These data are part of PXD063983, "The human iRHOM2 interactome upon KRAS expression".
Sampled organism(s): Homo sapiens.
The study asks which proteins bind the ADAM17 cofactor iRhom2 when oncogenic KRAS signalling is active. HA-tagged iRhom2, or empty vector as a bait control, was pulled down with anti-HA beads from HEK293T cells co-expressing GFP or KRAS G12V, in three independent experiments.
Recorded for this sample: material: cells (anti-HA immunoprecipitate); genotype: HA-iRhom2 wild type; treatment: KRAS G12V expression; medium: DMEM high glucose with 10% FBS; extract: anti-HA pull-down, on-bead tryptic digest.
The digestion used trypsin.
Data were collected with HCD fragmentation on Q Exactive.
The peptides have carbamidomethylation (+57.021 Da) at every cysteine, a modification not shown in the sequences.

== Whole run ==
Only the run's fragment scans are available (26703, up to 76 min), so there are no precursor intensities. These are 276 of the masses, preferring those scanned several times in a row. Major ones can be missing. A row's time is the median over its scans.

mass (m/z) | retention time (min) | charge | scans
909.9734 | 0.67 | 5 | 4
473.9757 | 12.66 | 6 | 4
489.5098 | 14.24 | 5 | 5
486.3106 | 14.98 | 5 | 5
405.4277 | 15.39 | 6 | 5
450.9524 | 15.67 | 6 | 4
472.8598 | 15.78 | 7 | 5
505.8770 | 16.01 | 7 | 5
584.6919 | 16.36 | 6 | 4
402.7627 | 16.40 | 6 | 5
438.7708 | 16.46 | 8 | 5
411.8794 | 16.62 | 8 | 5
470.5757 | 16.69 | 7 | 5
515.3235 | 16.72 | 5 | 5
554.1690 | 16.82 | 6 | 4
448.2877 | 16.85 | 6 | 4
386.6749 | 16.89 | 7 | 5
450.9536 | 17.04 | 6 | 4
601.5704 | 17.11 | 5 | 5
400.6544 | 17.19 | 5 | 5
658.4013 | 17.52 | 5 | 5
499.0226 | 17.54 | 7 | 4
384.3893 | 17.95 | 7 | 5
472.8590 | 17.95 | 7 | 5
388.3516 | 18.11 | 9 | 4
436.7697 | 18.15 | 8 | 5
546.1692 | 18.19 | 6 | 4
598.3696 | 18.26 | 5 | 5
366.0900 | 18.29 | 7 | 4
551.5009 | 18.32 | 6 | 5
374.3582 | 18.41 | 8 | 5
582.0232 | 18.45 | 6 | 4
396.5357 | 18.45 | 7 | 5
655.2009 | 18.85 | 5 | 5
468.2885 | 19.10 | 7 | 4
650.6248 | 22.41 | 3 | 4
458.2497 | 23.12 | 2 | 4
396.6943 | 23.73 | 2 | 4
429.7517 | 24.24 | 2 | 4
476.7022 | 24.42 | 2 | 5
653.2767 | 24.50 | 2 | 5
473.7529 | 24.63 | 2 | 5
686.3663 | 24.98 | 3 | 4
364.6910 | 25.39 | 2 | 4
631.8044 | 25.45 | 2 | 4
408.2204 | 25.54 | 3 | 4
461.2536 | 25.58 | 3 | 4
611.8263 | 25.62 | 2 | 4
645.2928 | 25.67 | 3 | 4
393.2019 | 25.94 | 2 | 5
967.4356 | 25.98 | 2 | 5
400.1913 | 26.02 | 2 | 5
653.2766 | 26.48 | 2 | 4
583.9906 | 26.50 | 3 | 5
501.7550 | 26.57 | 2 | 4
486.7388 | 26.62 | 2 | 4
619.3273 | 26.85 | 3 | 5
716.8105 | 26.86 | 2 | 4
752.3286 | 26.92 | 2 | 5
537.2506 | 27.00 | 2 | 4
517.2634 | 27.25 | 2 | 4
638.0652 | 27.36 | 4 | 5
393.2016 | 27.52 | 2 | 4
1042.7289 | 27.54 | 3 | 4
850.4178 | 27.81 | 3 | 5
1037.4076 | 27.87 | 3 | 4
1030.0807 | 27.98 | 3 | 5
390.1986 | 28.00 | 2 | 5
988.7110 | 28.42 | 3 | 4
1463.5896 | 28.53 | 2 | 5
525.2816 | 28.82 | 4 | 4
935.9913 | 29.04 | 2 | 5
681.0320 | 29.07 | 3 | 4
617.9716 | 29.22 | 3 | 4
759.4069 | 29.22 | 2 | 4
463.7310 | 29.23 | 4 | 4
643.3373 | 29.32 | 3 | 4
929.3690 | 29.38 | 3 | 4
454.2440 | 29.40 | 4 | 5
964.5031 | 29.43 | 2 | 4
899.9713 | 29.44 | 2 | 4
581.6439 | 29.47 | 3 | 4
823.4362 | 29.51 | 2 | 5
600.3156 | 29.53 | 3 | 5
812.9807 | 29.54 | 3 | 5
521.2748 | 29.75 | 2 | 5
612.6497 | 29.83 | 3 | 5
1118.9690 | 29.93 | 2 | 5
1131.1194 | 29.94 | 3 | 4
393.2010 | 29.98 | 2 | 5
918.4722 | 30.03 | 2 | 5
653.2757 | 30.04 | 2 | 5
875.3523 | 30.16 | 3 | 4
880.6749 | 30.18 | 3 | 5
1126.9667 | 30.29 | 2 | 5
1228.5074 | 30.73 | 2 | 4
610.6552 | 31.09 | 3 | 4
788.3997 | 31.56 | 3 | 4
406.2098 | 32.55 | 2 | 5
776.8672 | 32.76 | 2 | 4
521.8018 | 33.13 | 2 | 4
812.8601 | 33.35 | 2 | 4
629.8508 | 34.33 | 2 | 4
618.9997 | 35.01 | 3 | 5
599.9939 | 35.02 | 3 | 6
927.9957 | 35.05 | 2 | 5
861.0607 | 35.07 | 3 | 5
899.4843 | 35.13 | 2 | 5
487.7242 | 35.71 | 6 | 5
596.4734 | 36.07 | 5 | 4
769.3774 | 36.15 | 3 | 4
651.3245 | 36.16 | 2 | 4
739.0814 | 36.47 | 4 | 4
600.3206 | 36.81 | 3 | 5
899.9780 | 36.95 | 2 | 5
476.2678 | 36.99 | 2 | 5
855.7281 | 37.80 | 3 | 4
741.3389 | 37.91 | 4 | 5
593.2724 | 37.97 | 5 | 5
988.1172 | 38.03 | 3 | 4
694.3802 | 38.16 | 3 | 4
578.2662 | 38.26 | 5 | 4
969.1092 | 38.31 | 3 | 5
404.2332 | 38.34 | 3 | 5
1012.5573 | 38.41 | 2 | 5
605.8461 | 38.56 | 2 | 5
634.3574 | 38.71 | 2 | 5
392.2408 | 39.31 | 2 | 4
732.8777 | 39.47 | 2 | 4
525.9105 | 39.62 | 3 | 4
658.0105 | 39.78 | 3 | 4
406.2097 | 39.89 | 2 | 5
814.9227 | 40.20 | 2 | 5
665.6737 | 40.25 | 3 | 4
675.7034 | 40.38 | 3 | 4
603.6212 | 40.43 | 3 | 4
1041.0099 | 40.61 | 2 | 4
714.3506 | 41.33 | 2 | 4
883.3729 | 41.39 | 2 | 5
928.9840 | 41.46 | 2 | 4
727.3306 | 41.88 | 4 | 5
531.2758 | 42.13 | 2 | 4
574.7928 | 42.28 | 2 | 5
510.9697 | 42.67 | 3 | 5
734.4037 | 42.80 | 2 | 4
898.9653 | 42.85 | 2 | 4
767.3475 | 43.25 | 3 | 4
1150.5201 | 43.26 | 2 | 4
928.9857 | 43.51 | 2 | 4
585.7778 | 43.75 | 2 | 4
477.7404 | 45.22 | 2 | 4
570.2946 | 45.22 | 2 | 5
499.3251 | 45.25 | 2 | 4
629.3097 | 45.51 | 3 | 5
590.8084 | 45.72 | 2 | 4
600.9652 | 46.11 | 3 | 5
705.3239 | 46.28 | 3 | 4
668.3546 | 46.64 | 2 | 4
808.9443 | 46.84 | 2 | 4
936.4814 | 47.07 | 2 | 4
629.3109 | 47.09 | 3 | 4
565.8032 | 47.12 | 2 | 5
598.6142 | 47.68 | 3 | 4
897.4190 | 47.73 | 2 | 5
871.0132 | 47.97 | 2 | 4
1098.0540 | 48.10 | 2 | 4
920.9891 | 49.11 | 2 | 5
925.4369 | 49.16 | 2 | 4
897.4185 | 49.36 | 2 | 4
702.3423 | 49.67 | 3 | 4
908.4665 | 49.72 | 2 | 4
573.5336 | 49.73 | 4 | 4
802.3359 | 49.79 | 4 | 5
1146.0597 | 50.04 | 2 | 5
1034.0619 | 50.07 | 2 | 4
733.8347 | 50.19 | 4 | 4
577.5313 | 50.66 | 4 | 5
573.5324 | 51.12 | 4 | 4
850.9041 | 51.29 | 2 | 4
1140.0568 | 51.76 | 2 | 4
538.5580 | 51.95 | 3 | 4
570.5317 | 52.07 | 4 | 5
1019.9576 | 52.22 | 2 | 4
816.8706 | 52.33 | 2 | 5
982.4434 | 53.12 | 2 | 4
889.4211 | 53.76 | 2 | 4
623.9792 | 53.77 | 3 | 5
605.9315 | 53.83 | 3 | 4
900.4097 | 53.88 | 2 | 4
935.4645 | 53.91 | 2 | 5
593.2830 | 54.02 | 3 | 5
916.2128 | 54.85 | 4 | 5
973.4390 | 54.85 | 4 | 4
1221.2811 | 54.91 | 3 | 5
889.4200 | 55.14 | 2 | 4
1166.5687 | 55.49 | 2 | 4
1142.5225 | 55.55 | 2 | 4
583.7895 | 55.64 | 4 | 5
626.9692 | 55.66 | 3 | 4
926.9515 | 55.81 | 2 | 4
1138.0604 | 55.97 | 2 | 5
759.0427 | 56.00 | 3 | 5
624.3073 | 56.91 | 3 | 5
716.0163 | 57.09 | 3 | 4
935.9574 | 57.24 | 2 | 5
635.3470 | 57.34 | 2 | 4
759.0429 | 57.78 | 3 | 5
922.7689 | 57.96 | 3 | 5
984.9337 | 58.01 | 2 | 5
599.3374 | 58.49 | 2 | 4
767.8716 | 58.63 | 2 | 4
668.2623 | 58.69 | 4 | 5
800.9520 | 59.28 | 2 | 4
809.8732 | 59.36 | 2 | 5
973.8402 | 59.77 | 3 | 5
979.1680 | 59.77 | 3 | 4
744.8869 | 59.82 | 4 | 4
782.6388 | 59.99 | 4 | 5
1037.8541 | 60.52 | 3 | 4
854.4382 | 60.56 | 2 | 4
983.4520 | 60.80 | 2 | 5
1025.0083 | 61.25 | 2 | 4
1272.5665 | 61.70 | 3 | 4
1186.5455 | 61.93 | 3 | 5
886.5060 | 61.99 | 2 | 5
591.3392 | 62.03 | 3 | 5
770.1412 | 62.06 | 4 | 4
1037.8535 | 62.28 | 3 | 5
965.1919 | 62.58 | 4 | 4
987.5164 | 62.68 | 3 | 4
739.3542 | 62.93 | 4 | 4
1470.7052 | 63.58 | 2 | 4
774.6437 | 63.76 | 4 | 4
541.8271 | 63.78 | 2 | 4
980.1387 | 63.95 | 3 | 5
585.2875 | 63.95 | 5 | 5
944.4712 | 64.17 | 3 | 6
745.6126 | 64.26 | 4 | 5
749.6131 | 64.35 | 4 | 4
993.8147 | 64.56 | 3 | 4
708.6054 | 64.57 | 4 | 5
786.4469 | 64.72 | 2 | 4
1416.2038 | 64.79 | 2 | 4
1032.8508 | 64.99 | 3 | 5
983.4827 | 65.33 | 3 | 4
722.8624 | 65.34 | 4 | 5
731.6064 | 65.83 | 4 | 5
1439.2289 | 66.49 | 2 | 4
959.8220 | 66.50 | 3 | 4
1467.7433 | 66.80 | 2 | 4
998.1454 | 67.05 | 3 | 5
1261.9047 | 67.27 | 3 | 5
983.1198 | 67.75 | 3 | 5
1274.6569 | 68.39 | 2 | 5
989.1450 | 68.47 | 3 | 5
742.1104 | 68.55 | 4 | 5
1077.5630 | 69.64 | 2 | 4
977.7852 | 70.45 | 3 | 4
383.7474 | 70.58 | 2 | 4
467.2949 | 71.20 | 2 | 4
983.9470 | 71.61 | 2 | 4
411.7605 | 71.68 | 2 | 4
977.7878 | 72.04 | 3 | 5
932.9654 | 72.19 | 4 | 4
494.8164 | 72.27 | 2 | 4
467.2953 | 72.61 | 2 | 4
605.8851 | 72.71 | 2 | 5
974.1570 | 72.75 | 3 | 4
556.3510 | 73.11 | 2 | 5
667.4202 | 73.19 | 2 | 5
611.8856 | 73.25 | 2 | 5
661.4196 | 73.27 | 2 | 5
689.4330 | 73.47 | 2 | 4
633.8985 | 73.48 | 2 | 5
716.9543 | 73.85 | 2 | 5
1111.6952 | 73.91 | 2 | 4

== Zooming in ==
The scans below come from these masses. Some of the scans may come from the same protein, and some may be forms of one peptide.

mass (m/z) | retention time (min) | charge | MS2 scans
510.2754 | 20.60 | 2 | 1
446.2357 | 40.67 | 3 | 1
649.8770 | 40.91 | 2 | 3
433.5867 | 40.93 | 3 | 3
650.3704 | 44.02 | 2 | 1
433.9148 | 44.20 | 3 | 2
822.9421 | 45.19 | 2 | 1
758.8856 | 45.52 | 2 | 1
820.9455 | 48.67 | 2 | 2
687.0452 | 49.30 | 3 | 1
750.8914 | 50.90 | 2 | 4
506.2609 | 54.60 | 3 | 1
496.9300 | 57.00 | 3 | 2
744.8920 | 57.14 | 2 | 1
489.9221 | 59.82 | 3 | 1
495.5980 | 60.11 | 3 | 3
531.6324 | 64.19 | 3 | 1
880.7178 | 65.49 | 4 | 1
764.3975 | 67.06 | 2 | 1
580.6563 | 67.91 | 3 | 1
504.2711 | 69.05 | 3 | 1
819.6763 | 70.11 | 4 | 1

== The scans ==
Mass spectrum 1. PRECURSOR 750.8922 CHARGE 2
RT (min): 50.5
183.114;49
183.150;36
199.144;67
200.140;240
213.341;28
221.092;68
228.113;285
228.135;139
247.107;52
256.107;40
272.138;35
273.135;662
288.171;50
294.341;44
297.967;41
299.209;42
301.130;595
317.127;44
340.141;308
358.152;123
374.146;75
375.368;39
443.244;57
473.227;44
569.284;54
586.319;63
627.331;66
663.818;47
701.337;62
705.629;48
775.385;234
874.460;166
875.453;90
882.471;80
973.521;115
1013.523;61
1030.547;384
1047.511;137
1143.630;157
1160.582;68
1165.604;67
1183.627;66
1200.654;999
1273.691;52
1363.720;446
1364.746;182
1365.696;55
Match: HYGLGVVGNW[+15.9949]LNR (more likely than not, 70%)
Source protein: Inactive rhomboid protein 2 (RHBDF2, Q6PJF5), if the peptide is right
Interpreted peaks:
y11	1200.654
a2	273.135
b2	301.130
y12	1363.720
y9	1030.547
b3-H2O	340.141
LN-CO internal	200.140
y6	775.385
y7	874.460
y10	1143.630
LN internal	228.135
b3	358.152
y8	973.521
GNW[+15.9949] internal	374.146
YG internal	221.092
VV internal	199.144
y11-NH3	1183.627
b6	627.331
y5-NH3	701.337
y9-NH3	1013.523
NW[+15.9949] internal	317.127
y2-NH3	272.138

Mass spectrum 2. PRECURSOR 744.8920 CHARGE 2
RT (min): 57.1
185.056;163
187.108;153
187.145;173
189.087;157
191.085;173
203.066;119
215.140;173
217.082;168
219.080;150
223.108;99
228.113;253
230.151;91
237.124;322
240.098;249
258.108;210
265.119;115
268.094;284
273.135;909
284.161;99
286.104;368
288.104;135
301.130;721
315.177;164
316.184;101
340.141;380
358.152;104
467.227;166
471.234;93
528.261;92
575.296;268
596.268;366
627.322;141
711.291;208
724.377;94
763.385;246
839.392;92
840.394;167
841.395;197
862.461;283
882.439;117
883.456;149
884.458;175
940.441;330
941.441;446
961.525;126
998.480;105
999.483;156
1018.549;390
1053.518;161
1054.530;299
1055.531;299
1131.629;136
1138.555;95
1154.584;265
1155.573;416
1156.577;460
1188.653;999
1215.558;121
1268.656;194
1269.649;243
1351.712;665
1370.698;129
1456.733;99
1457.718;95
Match: HYGLGVVGNW[+3.9949]LNR (highly likely, 85%)
Source protein: Inactive rhomboid protein 2 (RHBDF2, Q6PJF5)
Interpreted peaks:
y11	1188.653
a2	273.135
b2	301.130
y12	1351.712
y9	1018.549
b3-H2O	340.141
y7	862.461
y4-NH3	575.296
y6	763.385
b6	627.322
y10	1131.629
y8	961.525
b3	358.152
b4	471.234
b5	528.261

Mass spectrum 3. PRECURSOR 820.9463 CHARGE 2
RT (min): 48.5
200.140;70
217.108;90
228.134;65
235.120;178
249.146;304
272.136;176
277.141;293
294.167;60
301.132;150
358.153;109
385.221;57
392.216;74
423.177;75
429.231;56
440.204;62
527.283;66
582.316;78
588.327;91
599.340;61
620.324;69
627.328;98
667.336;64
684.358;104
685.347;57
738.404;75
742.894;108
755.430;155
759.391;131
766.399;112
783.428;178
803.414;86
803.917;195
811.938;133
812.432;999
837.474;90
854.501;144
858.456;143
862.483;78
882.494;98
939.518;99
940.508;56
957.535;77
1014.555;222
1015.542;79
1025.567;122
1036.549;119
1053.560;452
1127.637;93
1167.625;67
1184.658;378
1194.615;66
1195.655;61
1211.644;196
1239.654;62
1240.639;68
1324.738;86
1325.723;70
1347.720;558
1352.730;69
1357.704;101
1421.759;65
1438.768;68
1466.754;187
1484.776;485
Match: RHYGLGVVGNWLNR (almost certain, 99%)
Source protein: Inactive rhomboid protein 2 (RHBDF2, Q6PJF5)
Interpreted peaks:
precursor-NH3++	812.432
y12	1347.720
y13	1484.776
b10	1053.560
y11	1184.658
b2-NH3	277.141
y9	1014.555
a11	1211.644
b13	1466.754
b7	783.428
y2-NH3	272.136
a7	755.430
HY internal	301.132
a8	854.501
y7	858.456
precursor-H2O++	811.938
y6	759.391
a10	1025.567
b7-NH3	766.399
HYG internal	358.153
y13++	742.894
b6	684.358
b9	939.518
b8	882.494
y10	1127.637
y4	588.327
a12	1324.738
y8	957.535
b7++	392.216
LN-CO internal	200.140
b12	1352.730
b11++	620.324
a13	1438.768
y11-NH3	1167.625
b10++	527.283
LN internal	228.134
b6-NH3	667.336
b11	1239.654
b3-NH3	440.204
b2	294.167
y5-NH3	685.347
y3-NH3	385.221
a3	429.231
y8-NH3	940.508

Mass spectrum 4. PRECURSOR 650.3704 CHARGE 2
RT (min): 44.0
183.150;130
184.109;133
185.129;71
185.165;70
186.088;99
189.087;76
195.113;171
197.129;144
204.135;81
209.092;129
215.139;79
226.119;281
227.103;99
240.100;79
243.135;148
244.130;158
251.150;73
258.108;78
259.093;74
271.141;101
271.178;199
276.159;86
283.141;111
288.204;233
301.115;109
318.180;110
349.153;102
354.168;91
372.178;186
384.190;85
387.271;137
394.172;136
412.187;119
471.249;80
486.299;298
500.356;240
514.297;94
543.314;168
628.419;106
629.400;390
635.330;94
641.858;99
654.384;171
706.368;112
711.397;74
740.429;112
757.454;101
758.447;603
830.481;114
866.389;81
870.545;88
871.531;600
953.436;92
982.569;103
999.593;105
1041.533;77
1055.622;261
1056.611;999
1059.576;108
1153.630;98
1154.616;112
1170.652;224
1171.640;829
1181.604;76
Match: KDGQIEQ[+0.9840]LVLR (almost certain, 98%)
Source protein: Inactive rhomboid protein 2 (RHBDF2, Q6PJF5)
Interpreted peaks:
y9	1056.611
y10	1171.640
y6	758.447
y7	871.531
y5	629.400
b2-H2O	226.119
y4	500.356
y2	288.204
y2-NH3	271.178
IEQ[+0.9840] internal	372.178
b2	244.130
IE internal	243.135
y3	387.271
b4-NH3	412.187
y10-NH3	1154.616
y6-H2O	740.429
b3-H2O	283.141
DGQ internal	301.115
y8	999.593
y8-NH3	982.569
b2-NH3	227.103
GQ internal	186.088
precursor-NH3++	641.858
y10-H2O	1153.630
IEQ[+0.9840]-H2O internal	354.168
EQ[+0.9840]LV internal	471.249
IE-CO internal	215.139
EQ[+0.9840] internal	259.093

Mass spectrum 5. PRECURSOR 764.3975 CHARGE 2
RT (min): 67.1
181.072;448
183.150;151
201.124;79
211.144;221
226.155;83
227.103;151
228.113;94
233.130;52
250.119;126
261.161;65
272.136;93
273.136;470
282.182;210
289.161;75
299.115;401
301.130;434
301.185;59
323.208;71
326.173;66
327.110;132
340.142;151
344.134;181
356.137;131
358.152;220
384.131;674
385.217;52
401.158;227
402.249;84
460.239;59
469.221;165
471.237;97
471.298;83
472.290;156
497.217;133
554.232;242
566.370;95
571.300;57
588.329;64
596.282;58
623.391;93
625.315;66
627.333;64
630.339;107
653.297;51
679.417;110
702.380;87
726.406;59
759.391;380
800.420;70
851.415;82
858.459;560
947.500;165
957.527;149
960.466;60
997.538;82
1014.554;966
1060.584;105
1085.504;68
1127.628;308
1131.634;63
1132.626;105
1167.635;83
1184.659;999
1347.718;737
Relative to scan 3, this peptide measures about 113.10 Da lighter. The peaks in common include scan 3's y4, y6, y7, y8, y9, y10, y11 and y12. Moved by the same mass: that scan's b2 to 181.072 (b1 here).
Match: [+43.0058]-HYGLGVVGNWLNR (highly likely, 90%)
Source protein: Inactive rhomboid protein 2 (RHBDF2, Q6PJF5)
Interpreted peaks:
y11	1184.659
y9	1014.554
y12	1347.718
y7	858.459
NW-CO internal	273.136
b1	181.072
NW internal	301.130
y6	759.391
y10	1127.628
b3	401.158
GNW internal	358.152
b2	344.134
y8	957.527
GNWL internal	471.237
y2-NH3	272.136
y5	702.380
y3	402.249
y11-NH3	1167.635
y9-NH3	997.538
y2	289.161
y4	588.329
y4-NH3	571.300
y3-NH3	385.217

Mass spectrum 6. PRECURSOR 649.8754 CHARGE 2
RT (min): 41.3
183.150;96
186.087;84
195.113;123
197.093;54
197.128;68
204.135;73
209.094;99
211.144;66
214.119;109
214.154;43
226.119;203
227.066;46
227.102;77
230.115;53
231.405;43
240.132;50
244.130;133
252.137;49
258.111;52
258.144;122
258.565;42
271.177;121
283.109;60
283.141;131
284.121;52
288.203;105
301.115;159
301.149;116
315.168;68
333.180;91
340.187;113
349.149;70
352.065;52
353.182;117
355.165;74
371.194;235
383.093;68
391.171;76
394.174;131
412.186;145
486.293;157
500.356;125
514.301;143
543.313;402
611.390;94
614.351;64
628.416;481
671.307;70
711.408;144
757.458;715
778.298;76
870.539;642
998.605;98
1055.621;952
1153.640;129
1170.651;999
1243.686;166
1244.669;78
Relative to scan 4, the neutral mass is about 0.99 Da lighter. Shared peaks include that scan's b2, y2 and y4. Shifted by that mass: that scan's y5 to 628.416, y6 to 757.458, y7 to 870.539, y8 to 998.605, y9 to 1055.621.
Match: KDGQIEQLVLR (almost certain, 99%)
Source protein: Inactive rhomboid protein 2 (RHBDF2, Q6PJF5)
Interpreted peaks:
y10	1170.651
y9	1055.621
y6	757.458
y7	870.539
y5	628.416
QIE internal	371.194
b2-H2O	226.119
DGQ internal	301.115
b4-NH3	412.186
b2	244.130
b3-H2O	283.141
y4	500.356
y2-NH3	271.177
QIE-H2O internal	353.182
b3	301.149
y2	288.203
y8	998.605
y5-NH3	611.390
GQ internal	186.087
b2-NH3	227.102
EQ-CO internal	230.115
EQ internal	258.111
b3-NH3	284.121

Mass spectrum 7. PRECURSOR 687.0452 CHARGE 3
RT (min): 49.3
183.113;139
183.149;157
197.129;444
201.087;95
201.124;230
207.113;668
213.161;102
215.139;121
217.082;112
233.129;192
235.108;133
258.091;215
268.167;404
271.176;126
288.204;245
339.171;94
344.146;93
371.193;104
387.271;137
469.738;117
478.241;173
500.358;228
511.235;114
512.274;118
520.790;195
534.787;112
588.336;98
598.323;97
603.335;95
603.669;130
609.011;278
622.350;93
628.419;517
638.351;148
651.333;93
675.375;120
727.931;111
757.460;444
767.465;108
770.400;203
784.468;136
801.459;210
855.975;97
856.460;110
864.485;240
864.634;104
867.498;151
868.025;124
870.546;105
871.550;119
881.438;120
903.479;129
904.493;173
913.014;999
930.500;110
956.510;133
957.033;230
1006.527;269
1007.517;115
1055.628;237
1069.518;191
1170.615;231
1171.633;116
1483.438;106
Compared with scan 6, this peptide measures about 760.38 Da heavier. The peaks in common include that scan's y2, y4, y5, y6, y7 and y9.
Match: FSPCIRKDGQIEQLVLR (almost certain, 99%)
Source protein: Inactive rhomboid protein 2 (RHBDF2, Q6PJF5)
Interpreted peaks:
y15++	913.014
a2	207.113
y5	628.419
y6	757.460
y15+++	609.011
y2	288.204
y14++	864.485
y9	1055.628
y4	500.358
PCIRKD internal	770.400
y15-NH3++	904.493
y3	387.271
y13++	784.468
b2	235.108
y2-NH3	271.176
y12++	727.931
y7	870.546
QIE internal	371.193
y14-NH3++	855.975

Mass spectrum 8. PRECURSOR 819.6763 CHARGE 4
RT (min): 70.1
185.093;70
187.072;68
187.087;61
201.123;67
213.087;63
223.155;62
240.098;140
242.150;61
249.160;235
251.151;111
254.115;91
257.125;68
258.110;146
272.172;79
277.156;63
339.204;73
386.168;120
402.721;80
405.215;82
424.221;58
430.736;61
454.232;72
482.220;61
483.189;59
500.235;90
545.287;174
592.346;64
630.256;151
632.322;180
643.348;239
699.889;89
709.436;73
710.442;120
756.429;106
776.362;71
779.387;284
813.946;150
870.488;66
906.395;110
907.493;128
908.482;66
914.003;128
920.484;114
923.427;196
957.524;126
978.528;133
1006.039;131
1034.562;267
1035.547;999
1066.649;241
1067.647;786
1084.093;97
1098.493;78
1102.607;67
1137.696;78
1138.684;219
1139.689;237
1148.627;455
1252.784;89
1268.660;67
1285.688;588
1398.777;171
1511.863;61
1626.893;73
Match: YIQQENFWVGPSSIDLIHLGAKFSPCIR (almost certain, 99%)
Source protein: Inactive rhomboid protein 2 (RHBDF2, Q6PJF5)
Interpreted peaks:
y9	1035.547
y11	1285.688
y10	1148.627
y6	779.387
y19++	1034.562
y11++	643.348
a2	249.160
b7	923.427
y5	632.322
y4	545.287
y12	1398.777
y14++	813.946
y8	978.528
y18++	1006.039
y16++	914.003
y7	907.493
y17++	957.524
IH internal	251.151
b7-NH3	906.395
y13++	756.429
y20++	1084.093
PSSID internal	500.235
y12++	699.889
b3	405.215
y14	1626.893
b6	776.362
PS internal	185.093
QQ internal	257.125
y11-NH3	1268.660
SI internal	201.123
y15++	870.488
b2	277.156
IH-CO internal	223.155
IQ internal	242.150
y13	1511.863
Apparently also in the isolation window: AGEQLAPFLPQLVPR (2+), giving b3 258.110, y2 272.172, b4 386.168, y6 709.436, y9 1066.649

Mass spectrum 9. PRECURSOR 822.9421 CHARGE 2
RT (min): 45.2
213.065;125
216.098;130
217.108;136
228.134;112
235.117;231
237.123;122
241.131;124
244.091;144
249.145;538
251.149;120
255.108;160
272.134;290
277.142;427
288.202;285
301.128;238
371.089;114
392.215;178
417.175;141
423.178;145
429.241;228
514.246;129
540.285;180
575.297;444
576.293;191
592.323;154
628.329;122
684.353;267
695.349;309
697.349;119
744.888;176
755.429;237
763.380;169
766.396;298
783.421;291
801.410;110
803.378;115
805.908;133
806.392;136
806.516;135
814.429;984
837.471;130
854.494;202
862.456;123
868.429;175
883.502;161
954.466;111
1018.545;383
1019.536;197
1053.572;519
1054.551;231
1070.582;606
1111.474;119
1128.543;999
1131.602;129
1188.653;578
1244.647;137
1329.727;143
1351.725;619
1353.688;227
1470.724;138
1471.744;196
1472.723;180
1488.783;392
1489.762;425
Compared with scan 3, the neutral mass is about 3.99 Da heavier. The peaks in common include that scan's b6, b7, b7++ and b10. Shifted by that mass: scan 3's y4 to 592.323, y6 to 763.380, y7 to 862.456, y9 to 1018.545, y11 to 1188.653.
Match: RHYGLGVVGNW[+3.9949]LNR (highly likely, 85%)
Source protein: Inactive rhomboid protein 2 (RHBDF2, Q6PJF5)
Interpreted peaks:
precursor-NH3++	814.429
y12	1351.725
y11	1188.653
b10	1053.572
y4-NH3	575.297
b2-NH3	277.142
y13	1488.783
y9	1018.545
b7-NH3	766.396
b7	783.421
y2-NH3	272.134
b6	684.353
HY internal	301.128
a7	755.429
a3	429.241
y13-NH3	1471.744
b7++	392.215
y13++	744.888
y6	763.380
y4	592.323
b4	514.246
y7	862.456
LN internal	228.134

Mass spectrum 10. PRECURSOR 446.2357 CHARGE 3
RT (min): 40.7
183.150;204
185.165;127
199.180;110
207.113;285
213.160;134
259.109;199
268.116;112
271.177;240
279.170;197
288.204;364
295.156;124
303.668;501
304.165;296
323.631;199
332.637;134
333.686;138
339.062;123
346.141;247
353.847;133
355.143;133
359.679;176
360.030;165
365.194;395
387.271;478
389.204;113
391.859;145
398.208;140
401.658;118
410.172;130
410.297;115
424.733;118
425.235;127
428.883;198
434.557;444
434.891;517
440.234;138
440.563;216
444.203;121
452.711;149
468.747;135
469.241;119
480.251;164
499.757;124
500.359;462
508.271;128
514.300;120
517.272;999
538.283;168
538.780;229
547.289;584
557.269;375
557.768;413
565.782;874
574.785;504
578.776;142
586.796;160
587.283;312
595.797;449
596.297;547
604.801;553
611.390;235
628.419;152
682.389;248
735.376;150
Compared with scan 6, this peptide measures about 37.95 Da heavier. The peaks in common include scan 6's y2, y4 and y5.
Match: KDGQIEQLVLR with a calcium ion in place of two protons (+37.947 Da); the site is not settled (highly likely, 90%)
Source protein: Inactive rhomboid protein 2 (RHBDF2, Q6PJF5)
Interpreted peaks:
y9++	547.289
y10++	604.801
y10-NH3++	596.297
y3	387.271
y4	500.359
y10-H2O++	595.797
y9+++	365.194
y2	288.204
b6-H2O++	346.141
y2-NH3	271.177
y5-NH3	611.390
y9-NH3++	538.780
precursor-NH3+++	440.563
y9-H2O++	538.283
y5	628.419
y6++	398.208
precursor-H2O+++	440.234
b6++	355.143
b7-H2O++	410.172
y6-H2O++	389.204

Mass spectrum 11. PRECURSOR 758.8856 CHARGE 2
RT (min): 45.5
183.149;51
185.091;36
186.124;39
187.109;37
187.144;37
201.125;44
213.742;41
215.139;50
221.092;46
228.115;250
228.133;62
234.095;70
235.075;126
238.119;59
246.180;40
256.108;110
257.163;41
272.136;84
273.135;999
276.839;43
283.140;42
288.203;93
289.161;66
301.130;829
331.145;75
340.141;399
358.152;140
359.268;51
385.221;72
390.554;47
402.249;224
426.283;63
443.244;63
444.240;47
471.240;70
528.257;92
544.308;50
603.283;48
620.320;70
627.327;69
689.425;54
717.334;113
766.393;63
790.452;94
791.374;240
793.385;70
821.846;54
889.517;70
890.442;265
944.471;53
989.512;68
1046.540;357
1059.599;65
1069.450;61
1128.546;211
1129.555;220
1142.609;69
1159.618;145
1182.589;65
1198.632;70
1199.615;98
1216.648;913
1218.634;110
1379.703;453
Compared with scan 2, the neutral mass is about 27.99 Da heavier. The peaks in common include that scan's b2, b3, b4, b5 and b6. Shifted by that mass: that scan's y6 to 791.374, y7 to 890.442, y8 to 989.512, y9 to 1046.540, y10 to 1159.618.
Match: HYGLGVVGNW[+31.9898]LNR (highly likely, 90%)
Source protein: Inactive rhomboid protein 2 (RHBDF2, Q6PJF5)
Interpreted peaks:
a2	273.135
y11	1216.648
b2	301.130
y12	1379.703
b3-H2O	340.141
y9	1046.540
y7	890.442
y6	791.374
y3	402.249
y10	1159.618
b3	358.152
y5-NH3	717.334
y11-NH3	1199.615
b5	528.257
y2-NH3	272.136
y3-NH3	385.221
b4	471.240
y4	620.320
y10-NH3	1142.609
b6	627.327
y8	989.512
y2	289.161
a4	443.244
LN internal	228.133
y4-NH3	603.283
YG internal	221.092

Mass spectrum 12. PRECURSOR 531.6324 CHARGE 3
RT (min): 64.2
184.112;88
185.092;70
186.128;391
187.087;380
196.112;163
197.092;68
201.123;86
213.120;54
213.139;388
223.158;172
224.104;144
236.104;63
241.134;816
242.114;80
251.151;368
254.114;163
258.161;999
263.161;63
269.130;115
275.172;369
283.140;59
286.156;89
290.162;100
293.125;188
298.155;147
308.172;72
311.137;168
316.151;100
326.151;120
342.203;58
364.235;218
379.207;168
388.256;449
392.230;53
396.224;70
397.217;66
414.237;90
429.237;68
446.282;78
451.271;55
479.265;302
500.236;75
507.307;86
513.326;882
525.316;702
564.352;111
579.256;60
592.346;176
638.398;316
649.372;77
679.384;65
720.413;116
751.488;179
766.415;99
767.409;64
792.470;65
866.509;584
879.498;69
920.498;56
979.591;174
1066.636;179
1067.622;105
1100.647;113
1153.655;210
Match: WVGPSSIDLIHLGAK (almost certain, 99%)
Source protein: Inactive rhomboid protein 2 (RHBDF2, Q6PJF5)
Interpreted peaks:
a2	258.161
y5	525.316
y8	866.509
y4	388.256
y3	275.172
y6	638.398
DLIH internal	479.265
LIH internal	364.235
y11	1153.655
y7	751.488
y10	1066.636
y9	979.591
HLGA internal	379.207
GPS-H2O internal	224.104
SID internal	316.151
b2	286.156
y2-NH3	201.123
GPS internal	242.114
PSSID internal	500.236
HLG internal	308.172
SIDL internal	429.237
y5++	263.161
IDL internal	342.203

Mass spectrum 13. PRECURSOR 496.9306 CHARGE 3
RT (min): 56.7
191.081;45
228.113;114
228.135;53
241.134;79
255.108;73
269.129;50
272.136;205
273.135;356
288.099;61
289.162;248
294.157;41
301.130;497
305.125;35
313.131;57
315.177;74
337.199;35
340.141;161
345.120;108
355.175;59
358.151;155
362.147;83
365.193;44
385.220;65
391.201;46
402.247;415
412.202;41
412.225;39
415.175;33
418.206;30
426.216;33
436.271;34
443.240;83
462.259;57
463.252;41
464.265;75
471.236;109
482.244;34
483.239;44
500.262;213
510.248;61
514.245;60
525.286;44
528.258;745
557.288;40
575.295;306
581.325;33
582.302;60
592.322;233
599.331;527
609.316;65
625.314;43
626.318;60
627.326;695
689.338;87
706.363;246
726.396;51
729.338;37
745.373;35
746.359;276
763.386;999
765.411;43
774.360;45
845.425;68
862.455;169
Same neutral mass as scan 2, at another charge and at about the same time. Shared peaks include scan 2's b2, b3, b4, b5, b6, y6 and y7.
Match: HYGLGVVGNW[+3.9949]LNR (highly likely, 90%)
Source protein: Inactive rhomboid protein 2 (RHBDF2, Q6PJF5)
Interpreted peaks:
y6	763.386
b5	528.258
b6	627.326
a6	599.331
b2	301.130
y3	402.247
a2	273.135
y4-NH3	575.295
y6-NH3	746.359
y2	289.162
y5	706.363
y4	592.322
a5	500.262
y2-NH3	272.136
y7	862.455
b3-H2O	340.141
b3	358.151
b4	471.236
y5-NH3	689.338
a4	443.240
GNW[+3.9949] internal	362.147
y7-NH3	845.425
b6-H2O	609.316
y3-NH3	385.220
b5-H2O	510.248
LN internal	228.135
b7	726.396
YGLG internal	391.201
b8-H2O	765.411
NW[+3.9949] internal	305.125
NW[+3.9949]L internal	418.206

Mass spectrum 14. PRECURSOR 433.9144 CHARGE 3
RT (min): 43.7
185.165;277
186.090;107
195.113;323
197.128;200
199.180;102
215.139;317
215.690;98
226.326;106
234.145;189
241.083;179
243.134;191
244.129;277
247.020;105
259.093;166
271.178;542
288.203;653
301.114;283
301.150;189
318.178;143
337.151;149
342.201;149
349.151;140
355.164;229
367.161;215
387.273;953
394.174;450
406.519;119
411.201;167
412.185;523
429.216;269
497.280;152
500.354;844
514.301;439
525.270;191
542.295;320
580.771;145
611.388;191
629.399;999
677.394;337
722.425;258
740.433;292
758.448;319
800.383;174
Same neutral mass as scan 4, at another charge and at about the same time. Shared peaks include scan 4's b2, y2, y3, y4, y5 and y6.
Match: KDGQIEQ[+0.9840]LVLR (almost certain, 99%)
Source protein: Inactive rhomboid protein 2 (RHBDF2, Q6PJF5)
Interpreted peaks:
y5	629.399
y3	387.273
y4	500.354
y2	288.203
y2-NH3	271.178
b4-NH3	412.185
a5	514.301
b5	542.295
y6	758.448
IE-CO internal	215.139
y6-H2O	740.433
DGQ internal	301.114
b2	244.129
b4	429.216
IE internal	243.134
b5-NH3	525.270
b3	301.150
EQ[+0.9840]-H2O internal	241.083
b7	800.383
b4-H2O	411.201
EQ[+0.9840] internal	259.093
Q[+0.9840]LV internal	342.201
GQ internal	186.090

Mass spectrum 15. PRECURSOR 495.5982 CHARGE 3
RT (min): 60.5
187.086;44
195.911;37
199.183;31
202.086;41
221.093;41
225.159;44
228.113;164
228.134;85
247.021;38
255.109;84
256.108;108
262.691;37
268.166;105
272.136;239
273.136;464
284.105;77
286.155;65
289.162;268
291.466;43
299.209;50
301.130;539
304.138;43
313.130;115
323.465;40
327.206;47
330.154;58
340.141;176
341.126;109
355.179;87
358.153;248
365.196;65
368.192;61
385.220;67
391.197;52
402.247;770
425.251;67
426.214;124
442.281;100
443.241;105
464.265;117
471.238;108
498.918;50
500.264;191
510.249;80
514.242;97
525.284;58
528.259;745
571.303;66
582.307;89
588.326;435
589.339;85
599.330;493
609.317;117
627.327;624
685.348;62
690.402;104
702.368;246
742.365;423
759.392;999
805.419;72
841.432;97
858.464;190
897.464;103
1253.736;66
Compared with scan 2, the neutral mass is about 4.00 Da lighter. Shared peaks include that scan's b2, b3, b4, b5 and b6. Shifted by that mass: scan 2's y6 to 759.392, y7 to 858.464.
Match: HYGLGVVGNWLNR (almost certain, 99%)
Source protein: Inactive rhomboid protein 2 (RHBDF2, Q6PJF5)
Interpreted peaks:
y6	759.392
y3	402.247
b5	528.259
b6	627.327
b2	301.130
a6	599.330
a2	273.136
y4	588.326
y6-NH3	742.365
y2	289.162
b3	358.153
y5	702.368
y2-NH3	272.136
a5	500.264
y7	858.464
b3-H2O	340.141
b6-H2O	609.317
b4	471.238
a4	443.241
b9	897.464
y7-NH3	841.432
LN internal	228.134
b5-H2O	510.249
y3-NH3	385.220
y4-NH3	571.303
y4-NH3++	286.155
y5-NH3	685.348
a3	330.154
YGLG internal	391.197
GLGV internal	327.206
YG internal	221.093

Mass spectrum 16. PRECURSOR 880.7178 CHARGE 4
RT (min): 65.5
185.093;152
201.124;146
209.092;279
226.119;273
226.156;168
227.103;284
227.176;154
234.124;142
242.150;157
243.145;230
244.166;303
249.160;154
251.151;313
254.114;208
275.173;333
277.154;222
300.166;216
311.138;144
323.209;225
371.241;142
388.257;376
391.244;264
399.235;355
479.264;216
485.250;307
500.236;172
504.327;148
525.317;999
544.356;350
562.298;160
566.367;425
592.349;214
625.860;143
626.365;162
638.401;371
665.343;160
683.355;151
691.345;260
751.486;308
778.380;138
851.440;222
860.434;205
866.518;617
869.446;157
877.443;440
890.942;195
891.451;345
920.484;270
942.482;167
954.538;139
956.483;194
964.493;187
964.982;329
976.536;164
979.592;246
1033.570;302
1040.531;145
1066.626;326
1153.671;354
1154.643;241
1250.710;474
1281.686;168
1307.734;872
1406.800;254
Relative to scan 12, the neutral mass is about 1926.97 Da heavier. The peaks in common include that scan's y4, y5, y6, y7, y8, y9, y10 and y11.
Match: NKGVYESVKYIQQENFWVGPSSIDLIHLGAK (almost certain, 99%)
Source protein: Inactive rhomboid protein 2 (RHBDF2, Q6PJF5)
Interpreted peaks:
y5	525.317
y13	1307.734
y8	866.518
y12	1250.710
b8	877.443
y4	388.257
y6	638.401
b4	399.235
y11	1153.671
b15++ isotope	891.451
y3	275.173
y10	1066.626
IH internal	251.151
y7	751.486
b2-NH3	226.119
b6	691.345
y14	1406.800
y9	979.592
b2	243.145
YI internal	277.154
b3	300.166
DLIH internal	479.264
b15++	890.942
b16++	964.493
PSSID internal	500.236
b11	1281.686
y12++ isotope	626.365
b5	562.298
IQ internal	242.150
LI internal	227.176
YI-CO internal	249.160
PS internal	185.093
y2-NH3	201.124
y12++	625.860
a4	371.241
b7	778.380

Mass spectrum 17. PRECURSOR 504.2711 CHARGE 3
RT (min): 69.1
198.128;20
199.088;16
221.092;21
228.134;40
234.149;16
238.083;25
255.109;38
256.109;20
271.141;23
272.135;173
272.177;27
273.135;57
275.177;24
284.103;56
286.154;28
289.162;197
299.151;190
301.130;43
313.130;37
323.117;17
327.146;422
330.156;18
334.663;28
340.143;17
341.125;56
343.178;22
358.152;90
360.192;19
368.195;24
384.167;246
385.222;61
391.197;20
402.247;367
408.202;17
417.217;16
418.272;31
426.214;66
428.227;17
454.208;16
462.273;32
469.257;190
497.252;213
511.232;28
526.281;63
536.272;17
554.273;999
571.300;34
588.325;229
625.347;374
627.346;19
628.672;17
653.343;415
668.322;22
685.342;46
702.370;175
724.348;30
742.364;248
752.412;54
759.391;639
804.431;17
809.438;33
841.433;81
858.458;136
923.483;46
Match: [+26.0157]-HYGLGVVGNWLNR (less likely, 30%)
Source protein: Inactive rhomboid protein 2 (RHBDF2, Q6PJF5), if the peptide is right
Interpreted peaks:
b5	554.273
y6	759.391
b2	327.146
b6	653.343
a6	625.347
y3	402.247
y6-NH3	742.364
b3	384.167
y4	588.325
b4	497.252
y2	289.162
a2	299.151
a4	469.257
y5	702.370
y2-NH3	272.135
y7	858.458
GNW internal	358.152
y7-NH3	841.433
a5	526.281
y3-NH3	385.222
NW-CO internal	273.135
b7	752.412
y5-NH3	685.342
b9	923.483
NW internal	301.130
LN internal	228.134
y4-NH3	571.300
b8	809.438
y4-NH3++	286.154
VGN internal	271.141
y5-NH3++	343.178
YG internal	221.092
YGLG internal	391.197

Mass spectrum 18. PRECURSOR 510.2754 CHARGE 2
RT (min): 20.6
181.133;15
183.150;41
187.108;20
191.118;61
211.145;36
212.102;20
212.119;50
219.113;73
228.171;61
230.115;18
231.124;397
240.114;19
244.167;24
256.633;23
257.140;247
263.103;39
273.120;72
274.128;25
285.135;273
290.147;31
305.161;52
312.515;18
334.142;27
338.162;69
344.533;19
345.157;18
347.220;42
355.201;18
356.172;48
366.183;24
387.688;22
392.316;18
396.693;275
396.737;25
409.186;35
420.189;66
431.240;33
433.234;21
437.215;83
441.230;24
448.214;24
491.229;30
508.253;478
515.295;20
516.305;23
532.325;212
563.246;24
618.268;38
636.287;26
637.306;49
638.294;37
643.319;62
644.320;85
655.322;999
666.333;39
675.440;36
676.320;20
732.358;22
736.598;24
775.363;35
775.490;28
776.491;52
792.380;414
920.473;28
Match: VKHFAFDR (almost certain, 99%)
Source protein: Inactive rhomboid protein 2 (RHBDF2, Q6PJF5)
Interpreted peaks:
y5	655.322
y4	508.253
y6	792.380
y6++	396.693
HF internal	285.135
HF-CO internal	257.140
y3	437.215
FA internal	219.113
y2-NH3	273.120
y3-NH3	420.189
FA-CO internal	191.118
b2	228.171
y5-H2O	637.306
HFA internal	356.172
b3-H2O	347.220
FD internal	263.103
y5-NH3	638.294
b2-NH3	211.145
y2	290.147
y4-NH3	491.229
y7	920.473
AFD internal	334.142
FAF internal	366.183
y6-H2O++	387.688

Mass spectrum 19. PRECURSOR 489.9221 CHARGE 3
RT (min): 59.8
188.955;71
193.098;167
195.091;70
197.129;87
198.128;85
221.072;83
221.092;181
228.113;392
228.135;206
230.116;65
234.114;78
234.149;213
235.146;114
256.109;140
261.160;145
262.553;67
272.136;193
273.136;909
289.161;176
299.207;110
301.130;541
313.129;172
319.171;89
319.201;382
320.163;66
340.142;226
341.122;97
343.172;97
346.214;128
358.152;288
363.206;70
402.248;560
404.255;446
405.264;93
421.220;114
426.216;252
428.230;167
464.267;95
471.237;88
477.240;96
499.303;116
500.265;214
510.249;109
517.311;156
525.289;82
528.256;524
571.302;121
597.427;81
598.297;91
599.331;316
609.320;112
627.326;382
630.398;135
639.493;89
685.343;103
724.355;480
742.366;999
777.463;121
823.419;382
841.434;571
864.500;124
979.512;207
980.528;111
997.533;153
Relative to scan 15, the neutral mass is about 17.03 Da lighter. Shared peaks include scan 15's b2, b3, b4, b5, b6, y2 and y3. Moved by the same mass: that scan's y5 to 685.343, y6 to 742.366, y7 to 841.434.
Match: HYGLGVVGN[-17.0265]WLNR (more likely than not, 65%)
Source protein: Inactive rhomboid protein 2 (RHBDF2, Q6PJF5), if the peptide is right
Interpreted peaks:
y6	742.366
a2	273.136
y7	841.434
y3	402.248
b2	301.130
b5	528.256
b6	627.326
a6	599.331
b3	358.152
b3-H2O	340.142
a5	500.265
LN internal	228.135
y2-NH3	272.136
YG internal	221.092
y2	289.161
YG-CO internal	193.098
y4-NH3	571.302
y7++	421.220
b6-H2O	609.320
b5-H2O	510.249
y5	685.343
y5++	343.172
GN[-17.0265]W internal	341.122
b4	471.237

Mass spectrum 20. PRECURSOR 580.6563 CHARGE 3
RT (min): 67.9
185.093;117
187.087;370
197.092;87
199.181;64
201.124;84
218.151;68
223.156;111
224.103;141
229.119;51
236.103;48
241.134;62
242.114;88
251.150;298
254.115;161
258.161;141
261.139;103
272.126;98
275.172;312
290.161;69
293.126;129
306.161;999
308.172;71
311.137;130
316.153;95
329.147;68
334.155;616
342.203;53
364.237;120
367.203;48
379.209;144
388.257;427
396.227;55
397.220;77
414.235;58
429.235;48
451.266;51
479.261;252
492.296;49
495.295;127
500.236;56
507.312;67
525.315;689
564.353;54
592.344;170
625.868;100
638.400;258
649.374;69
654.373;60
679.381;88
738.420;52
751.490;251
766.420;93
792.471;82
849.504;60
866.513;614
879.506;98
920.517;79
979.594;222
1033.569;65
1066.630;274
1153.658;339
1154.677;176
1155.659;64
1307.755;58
Relative to scan 12, this peptide measures about 147.07 Da heavier. The peaks in common include that scan's y4, y5, y6, y7, y8, y9, y10 and y11.
Match: FWVGPSSIDLIHLGAK (almost certain, 99%)
Source protein: Inactive rhomboid protein 2 (RHBDF2, Q6PJF5)
Interpreted peaks:
a2	306.161
y5	525.315
b2	334.155
y8	866.513
y4	388.257
y11	1153.658
y3	275.172
IH internal	251.150
y10	1066.630
y6	638.400
DLIH internal	479.261
y7	751.490
y9	979.594
PSS-H2O internal	254.115
HLGA internal	379.209
GPS-H2O internal	224.103
LIH internal	364.237
PS internal	185.093
IH-CO internal	223.156
y12++	625.868
PSS internal	272.126
SID internal	316.153
GPS internal	242.114
y2-NH3	201.124
HLG internal	308.172
GPSS internal	329.147
y2	218.151
y13++	654.373
PSSID internal	500.236
IDL internal	342.203
ID internal	229.119
SIDL internal	429.235

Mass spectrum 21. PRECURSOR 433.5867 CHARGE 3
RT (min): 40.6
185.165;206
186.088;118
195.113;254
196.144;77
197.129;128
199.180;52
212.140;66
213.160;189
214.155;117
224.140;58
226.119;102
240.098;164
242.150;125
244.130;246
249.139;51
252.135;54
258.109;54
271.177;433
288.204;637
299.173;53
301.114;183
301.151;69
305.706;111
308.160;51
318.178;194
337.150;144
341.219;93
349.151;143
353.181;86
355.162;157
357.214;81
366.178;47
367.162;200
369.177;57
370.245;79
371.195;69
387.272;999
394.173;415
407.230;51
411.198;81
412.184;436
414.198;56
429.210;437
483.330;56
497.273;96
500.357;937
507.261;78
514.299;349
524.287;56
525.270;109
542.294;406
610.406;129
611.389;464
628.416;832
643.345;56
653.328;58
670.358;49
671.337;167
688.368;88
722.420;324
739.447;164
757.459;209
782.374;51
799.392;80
Same neutral mass as scan 6, at another charge. Recurring here: that scan's b2, b3, y2, y4, y5 and y6.
Match: KDGQIEQLVLR (almost certain, 99%)
Source protein: Inactive rhomboid protein 2 (RHBDF2, Q6PJF5)
Interpreted peaks:
y3	387.272
y4	500.357
y5	628.416
y2	288.204
y5-NH3	611.389
b4	429.210
b4-NH3	412.184
y2-NH3	271.177
b5	542.294
a5	514.299
b2	244.130
y6	757.459
LV-CO internal	185.165
LV internal	213.160
DGQ internal	301.114
b6	671.337
EQ-H2O internal	240.098
y6-H2O	739.447
QI internal	242.150
GQ internal	186.088
QI-CO internal	214.155
b5-NH3	525.270
b2-H2O	226.119
b9-H2O++	497.273
QLV internal	341.219
QIE-H2O internal	353.181
b4-H2O	411.198
b7	799.392
y3-NH3	370.245
b3	301.151
QIE internal	371.195
b6-H2O	653.328
y4-NH3	483.330
DGQI internal	414.198
b5-H2O	524.287
a6	643.345
EQ internal	258.109
GQI internal	299.173
b7-NH3	782.374

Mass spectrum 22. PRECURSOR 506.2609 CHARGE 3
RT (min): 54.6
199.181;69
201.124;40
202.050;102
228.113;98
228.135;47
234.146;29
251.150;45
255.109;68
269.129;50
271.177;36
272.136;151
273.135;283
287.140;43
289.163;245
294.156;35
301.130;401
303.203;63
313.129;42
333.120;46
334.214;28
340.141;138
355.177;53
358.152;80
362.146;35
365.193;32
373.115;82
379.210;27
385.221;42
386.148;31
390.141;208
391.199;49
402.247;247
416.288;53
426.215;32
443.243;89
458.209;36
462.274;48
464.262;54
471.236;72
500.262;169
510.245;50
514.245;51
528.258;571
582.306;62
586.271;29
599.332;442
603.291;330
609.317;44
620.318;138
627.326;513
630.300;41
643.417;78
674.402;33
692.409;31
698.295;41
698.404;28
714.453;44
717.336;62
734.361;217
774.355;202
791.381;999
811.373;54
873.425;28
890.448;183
The same neutral mass as scan 11, at another charge, but 9 min later. The peaks in common include scan 11's b4, b5, b6, y2, y3, y4, y6 and y7.
Match: HYGLGVVGNW[+31.9898]LNR (highly likely, 90%)
Source protein: Inactive rhomboid protein 2 (RHBDF2, Q6PJF5)
Interpreted peaks:
y6	791.381
b5	528.258
b6	627.326
a6	599.332
b2	301.130
y4-NH3	603.291
a2	273.135
y3	402.247
y2	289.163
y5	734.361
GNW[+31.9898] internal	390.141
y6-NH3	774.355
y7	890.448
precursor-H2O+++	500.262
y2-NH3	272.136
b3-H2O	340.141
y4	620.318
a4	443.243
b3	358.152
b4	471.236
y5-NH3	717.336
b5-H2O	510.245
YGLG internal	391.199
LN internal	228.135
NW[+31.9898] internal	333.120
b6-H2O	609.317
y3-NH3	385.221
y7-NH3	873.425

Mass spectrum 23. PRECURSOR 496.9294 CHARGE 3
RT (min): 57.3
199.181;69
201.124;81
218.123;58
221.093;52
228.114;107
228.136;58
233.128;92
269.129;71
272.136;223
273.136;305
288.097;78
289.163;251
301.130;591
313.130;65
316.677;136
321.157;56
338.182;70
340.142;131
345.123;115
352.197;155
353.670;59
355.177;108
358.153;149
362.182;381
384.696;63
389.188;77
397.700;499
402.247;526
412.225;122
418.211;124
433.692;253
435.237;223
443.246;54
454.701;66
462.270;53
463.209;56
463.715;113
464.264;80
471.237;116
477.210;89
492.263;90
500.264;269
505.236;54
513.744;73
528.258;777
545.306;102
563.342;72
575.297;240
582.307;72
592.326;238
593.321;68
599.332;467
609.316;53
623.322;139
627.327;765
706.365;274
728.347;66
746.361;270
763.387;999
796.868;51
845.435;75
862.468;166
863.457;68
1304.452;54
Same neutral mass as scan 2, in a different charge state and at about the same time. Recurring here: scan 2's b2, b3, b4, b5, b6 and y6.
Match: HYGLGVVGNW[+3.9949]LNR (highly likely, 90%)
Source protein: Inactive rhomboid protein 2 (RHBDF2, Q6PJF5)
Interpreted peaks:
y6	763.387
b5	528.258
b6	627.327
b2	301.130
y3	402.247
a6	599.332
a2	273.136
y5	706.365
y6-NH3	746.361
a5	500.264
y2	289.163
y4-NH3	575.297
y4	592.326
y2-NH3	272.136
b3	358.153
b3-H2O	340.142
NW[+3.9949]L internal	418.211
b4	471.237
y7-NH3	845.435
LN internal	228.136
b6-H2O	609.316
YG internal	221.093

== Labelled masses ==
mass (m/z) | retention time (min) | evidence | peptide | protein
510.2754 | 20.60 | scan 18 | VKHFAFDR | RHBDF2
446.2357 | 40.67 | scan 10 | KDGQIEQLVLR with a calcium ion in place of two protons (+37.947 Da) (unlocalised) | RHBDF2
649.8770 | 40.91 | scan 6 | KDGQIEQLVLR | RHBDF2
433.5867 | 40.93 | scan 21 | KDGQIEQLVLR | RHBDF2
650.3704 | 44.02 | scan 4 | KDGQIEQ[+0.9840]LVLR | RHBDF2
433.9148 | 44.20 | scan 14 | KDGQIEQ[+0.9840]LVLR | RHBDF2
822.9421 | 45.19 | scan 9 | RHYGLGVVGNW[+3.9949]LNR | RHBDF2
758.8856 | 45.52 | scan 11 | HYGLGVVGNW[+31.9898]LNR | RHBDF2
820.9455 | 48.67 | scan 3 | RHYGLGVVGNWLNR | RHBDF2
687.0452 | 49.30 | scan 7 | FSPCIRKDGQIEQLVLR | RHBDF2
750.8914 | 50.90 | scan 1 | HYGLGVVGNW[+15.9949]LNR (uncertain) | RHBDF2, if the peptide is right
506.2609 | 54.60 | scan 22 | HYGLGVVGNW[+31.9898]LNR | RHBDF2
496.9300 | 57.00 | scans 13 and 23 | HYGLGVVGNW[+3.9949]LNR | RHBDF2
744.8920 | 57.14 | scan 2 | HYGLGVVGNW[+3.9949]LNR | RHBDF2
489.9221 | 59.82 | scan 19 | HYGLGVVGN[-17.0265]WLNR (uncertain) | RHBDF2, if the peptide is right
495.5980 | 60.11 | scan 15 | HYGLGVVGNWLNR | RHBDF2
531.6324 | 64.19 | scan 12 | WVGPSSIDLIHLGAK | RHBDF2
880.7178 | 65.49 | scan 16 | NKGVYESVKYIQQENFWVGPSSIDLIHLGAK | RHBDF2
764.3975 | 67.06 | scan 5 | [+43.0058]-HYGLGVVGNWLNR | RHBDF2
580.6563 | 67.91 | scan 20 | FWVGPSSIDLIHLGAK | RHBDF2
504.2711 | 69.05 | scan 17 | [+26.0157]-HYGLGVVGNWLNR (only a guess) | RHBDF2, if the peptide is right
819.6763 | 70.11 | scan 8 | YIQQENFWVGPSSIDLIHLGAKFSPCIR | RHBDF2

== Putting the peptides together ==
- Scans 2, 3, 4, 5, 6, 7, 8, 9, 10, 11, 12, 13, 14, 15, 16, 18, 20, 21, 22 and 23: 9 peptides of Inactive rhomboid protein 2 (RHBDF2, Q6PJF5). These scans cover residues 357-364, 367-380 and 442-489 of its 856 residues. Scans 1, 17 and 19 may belong here too.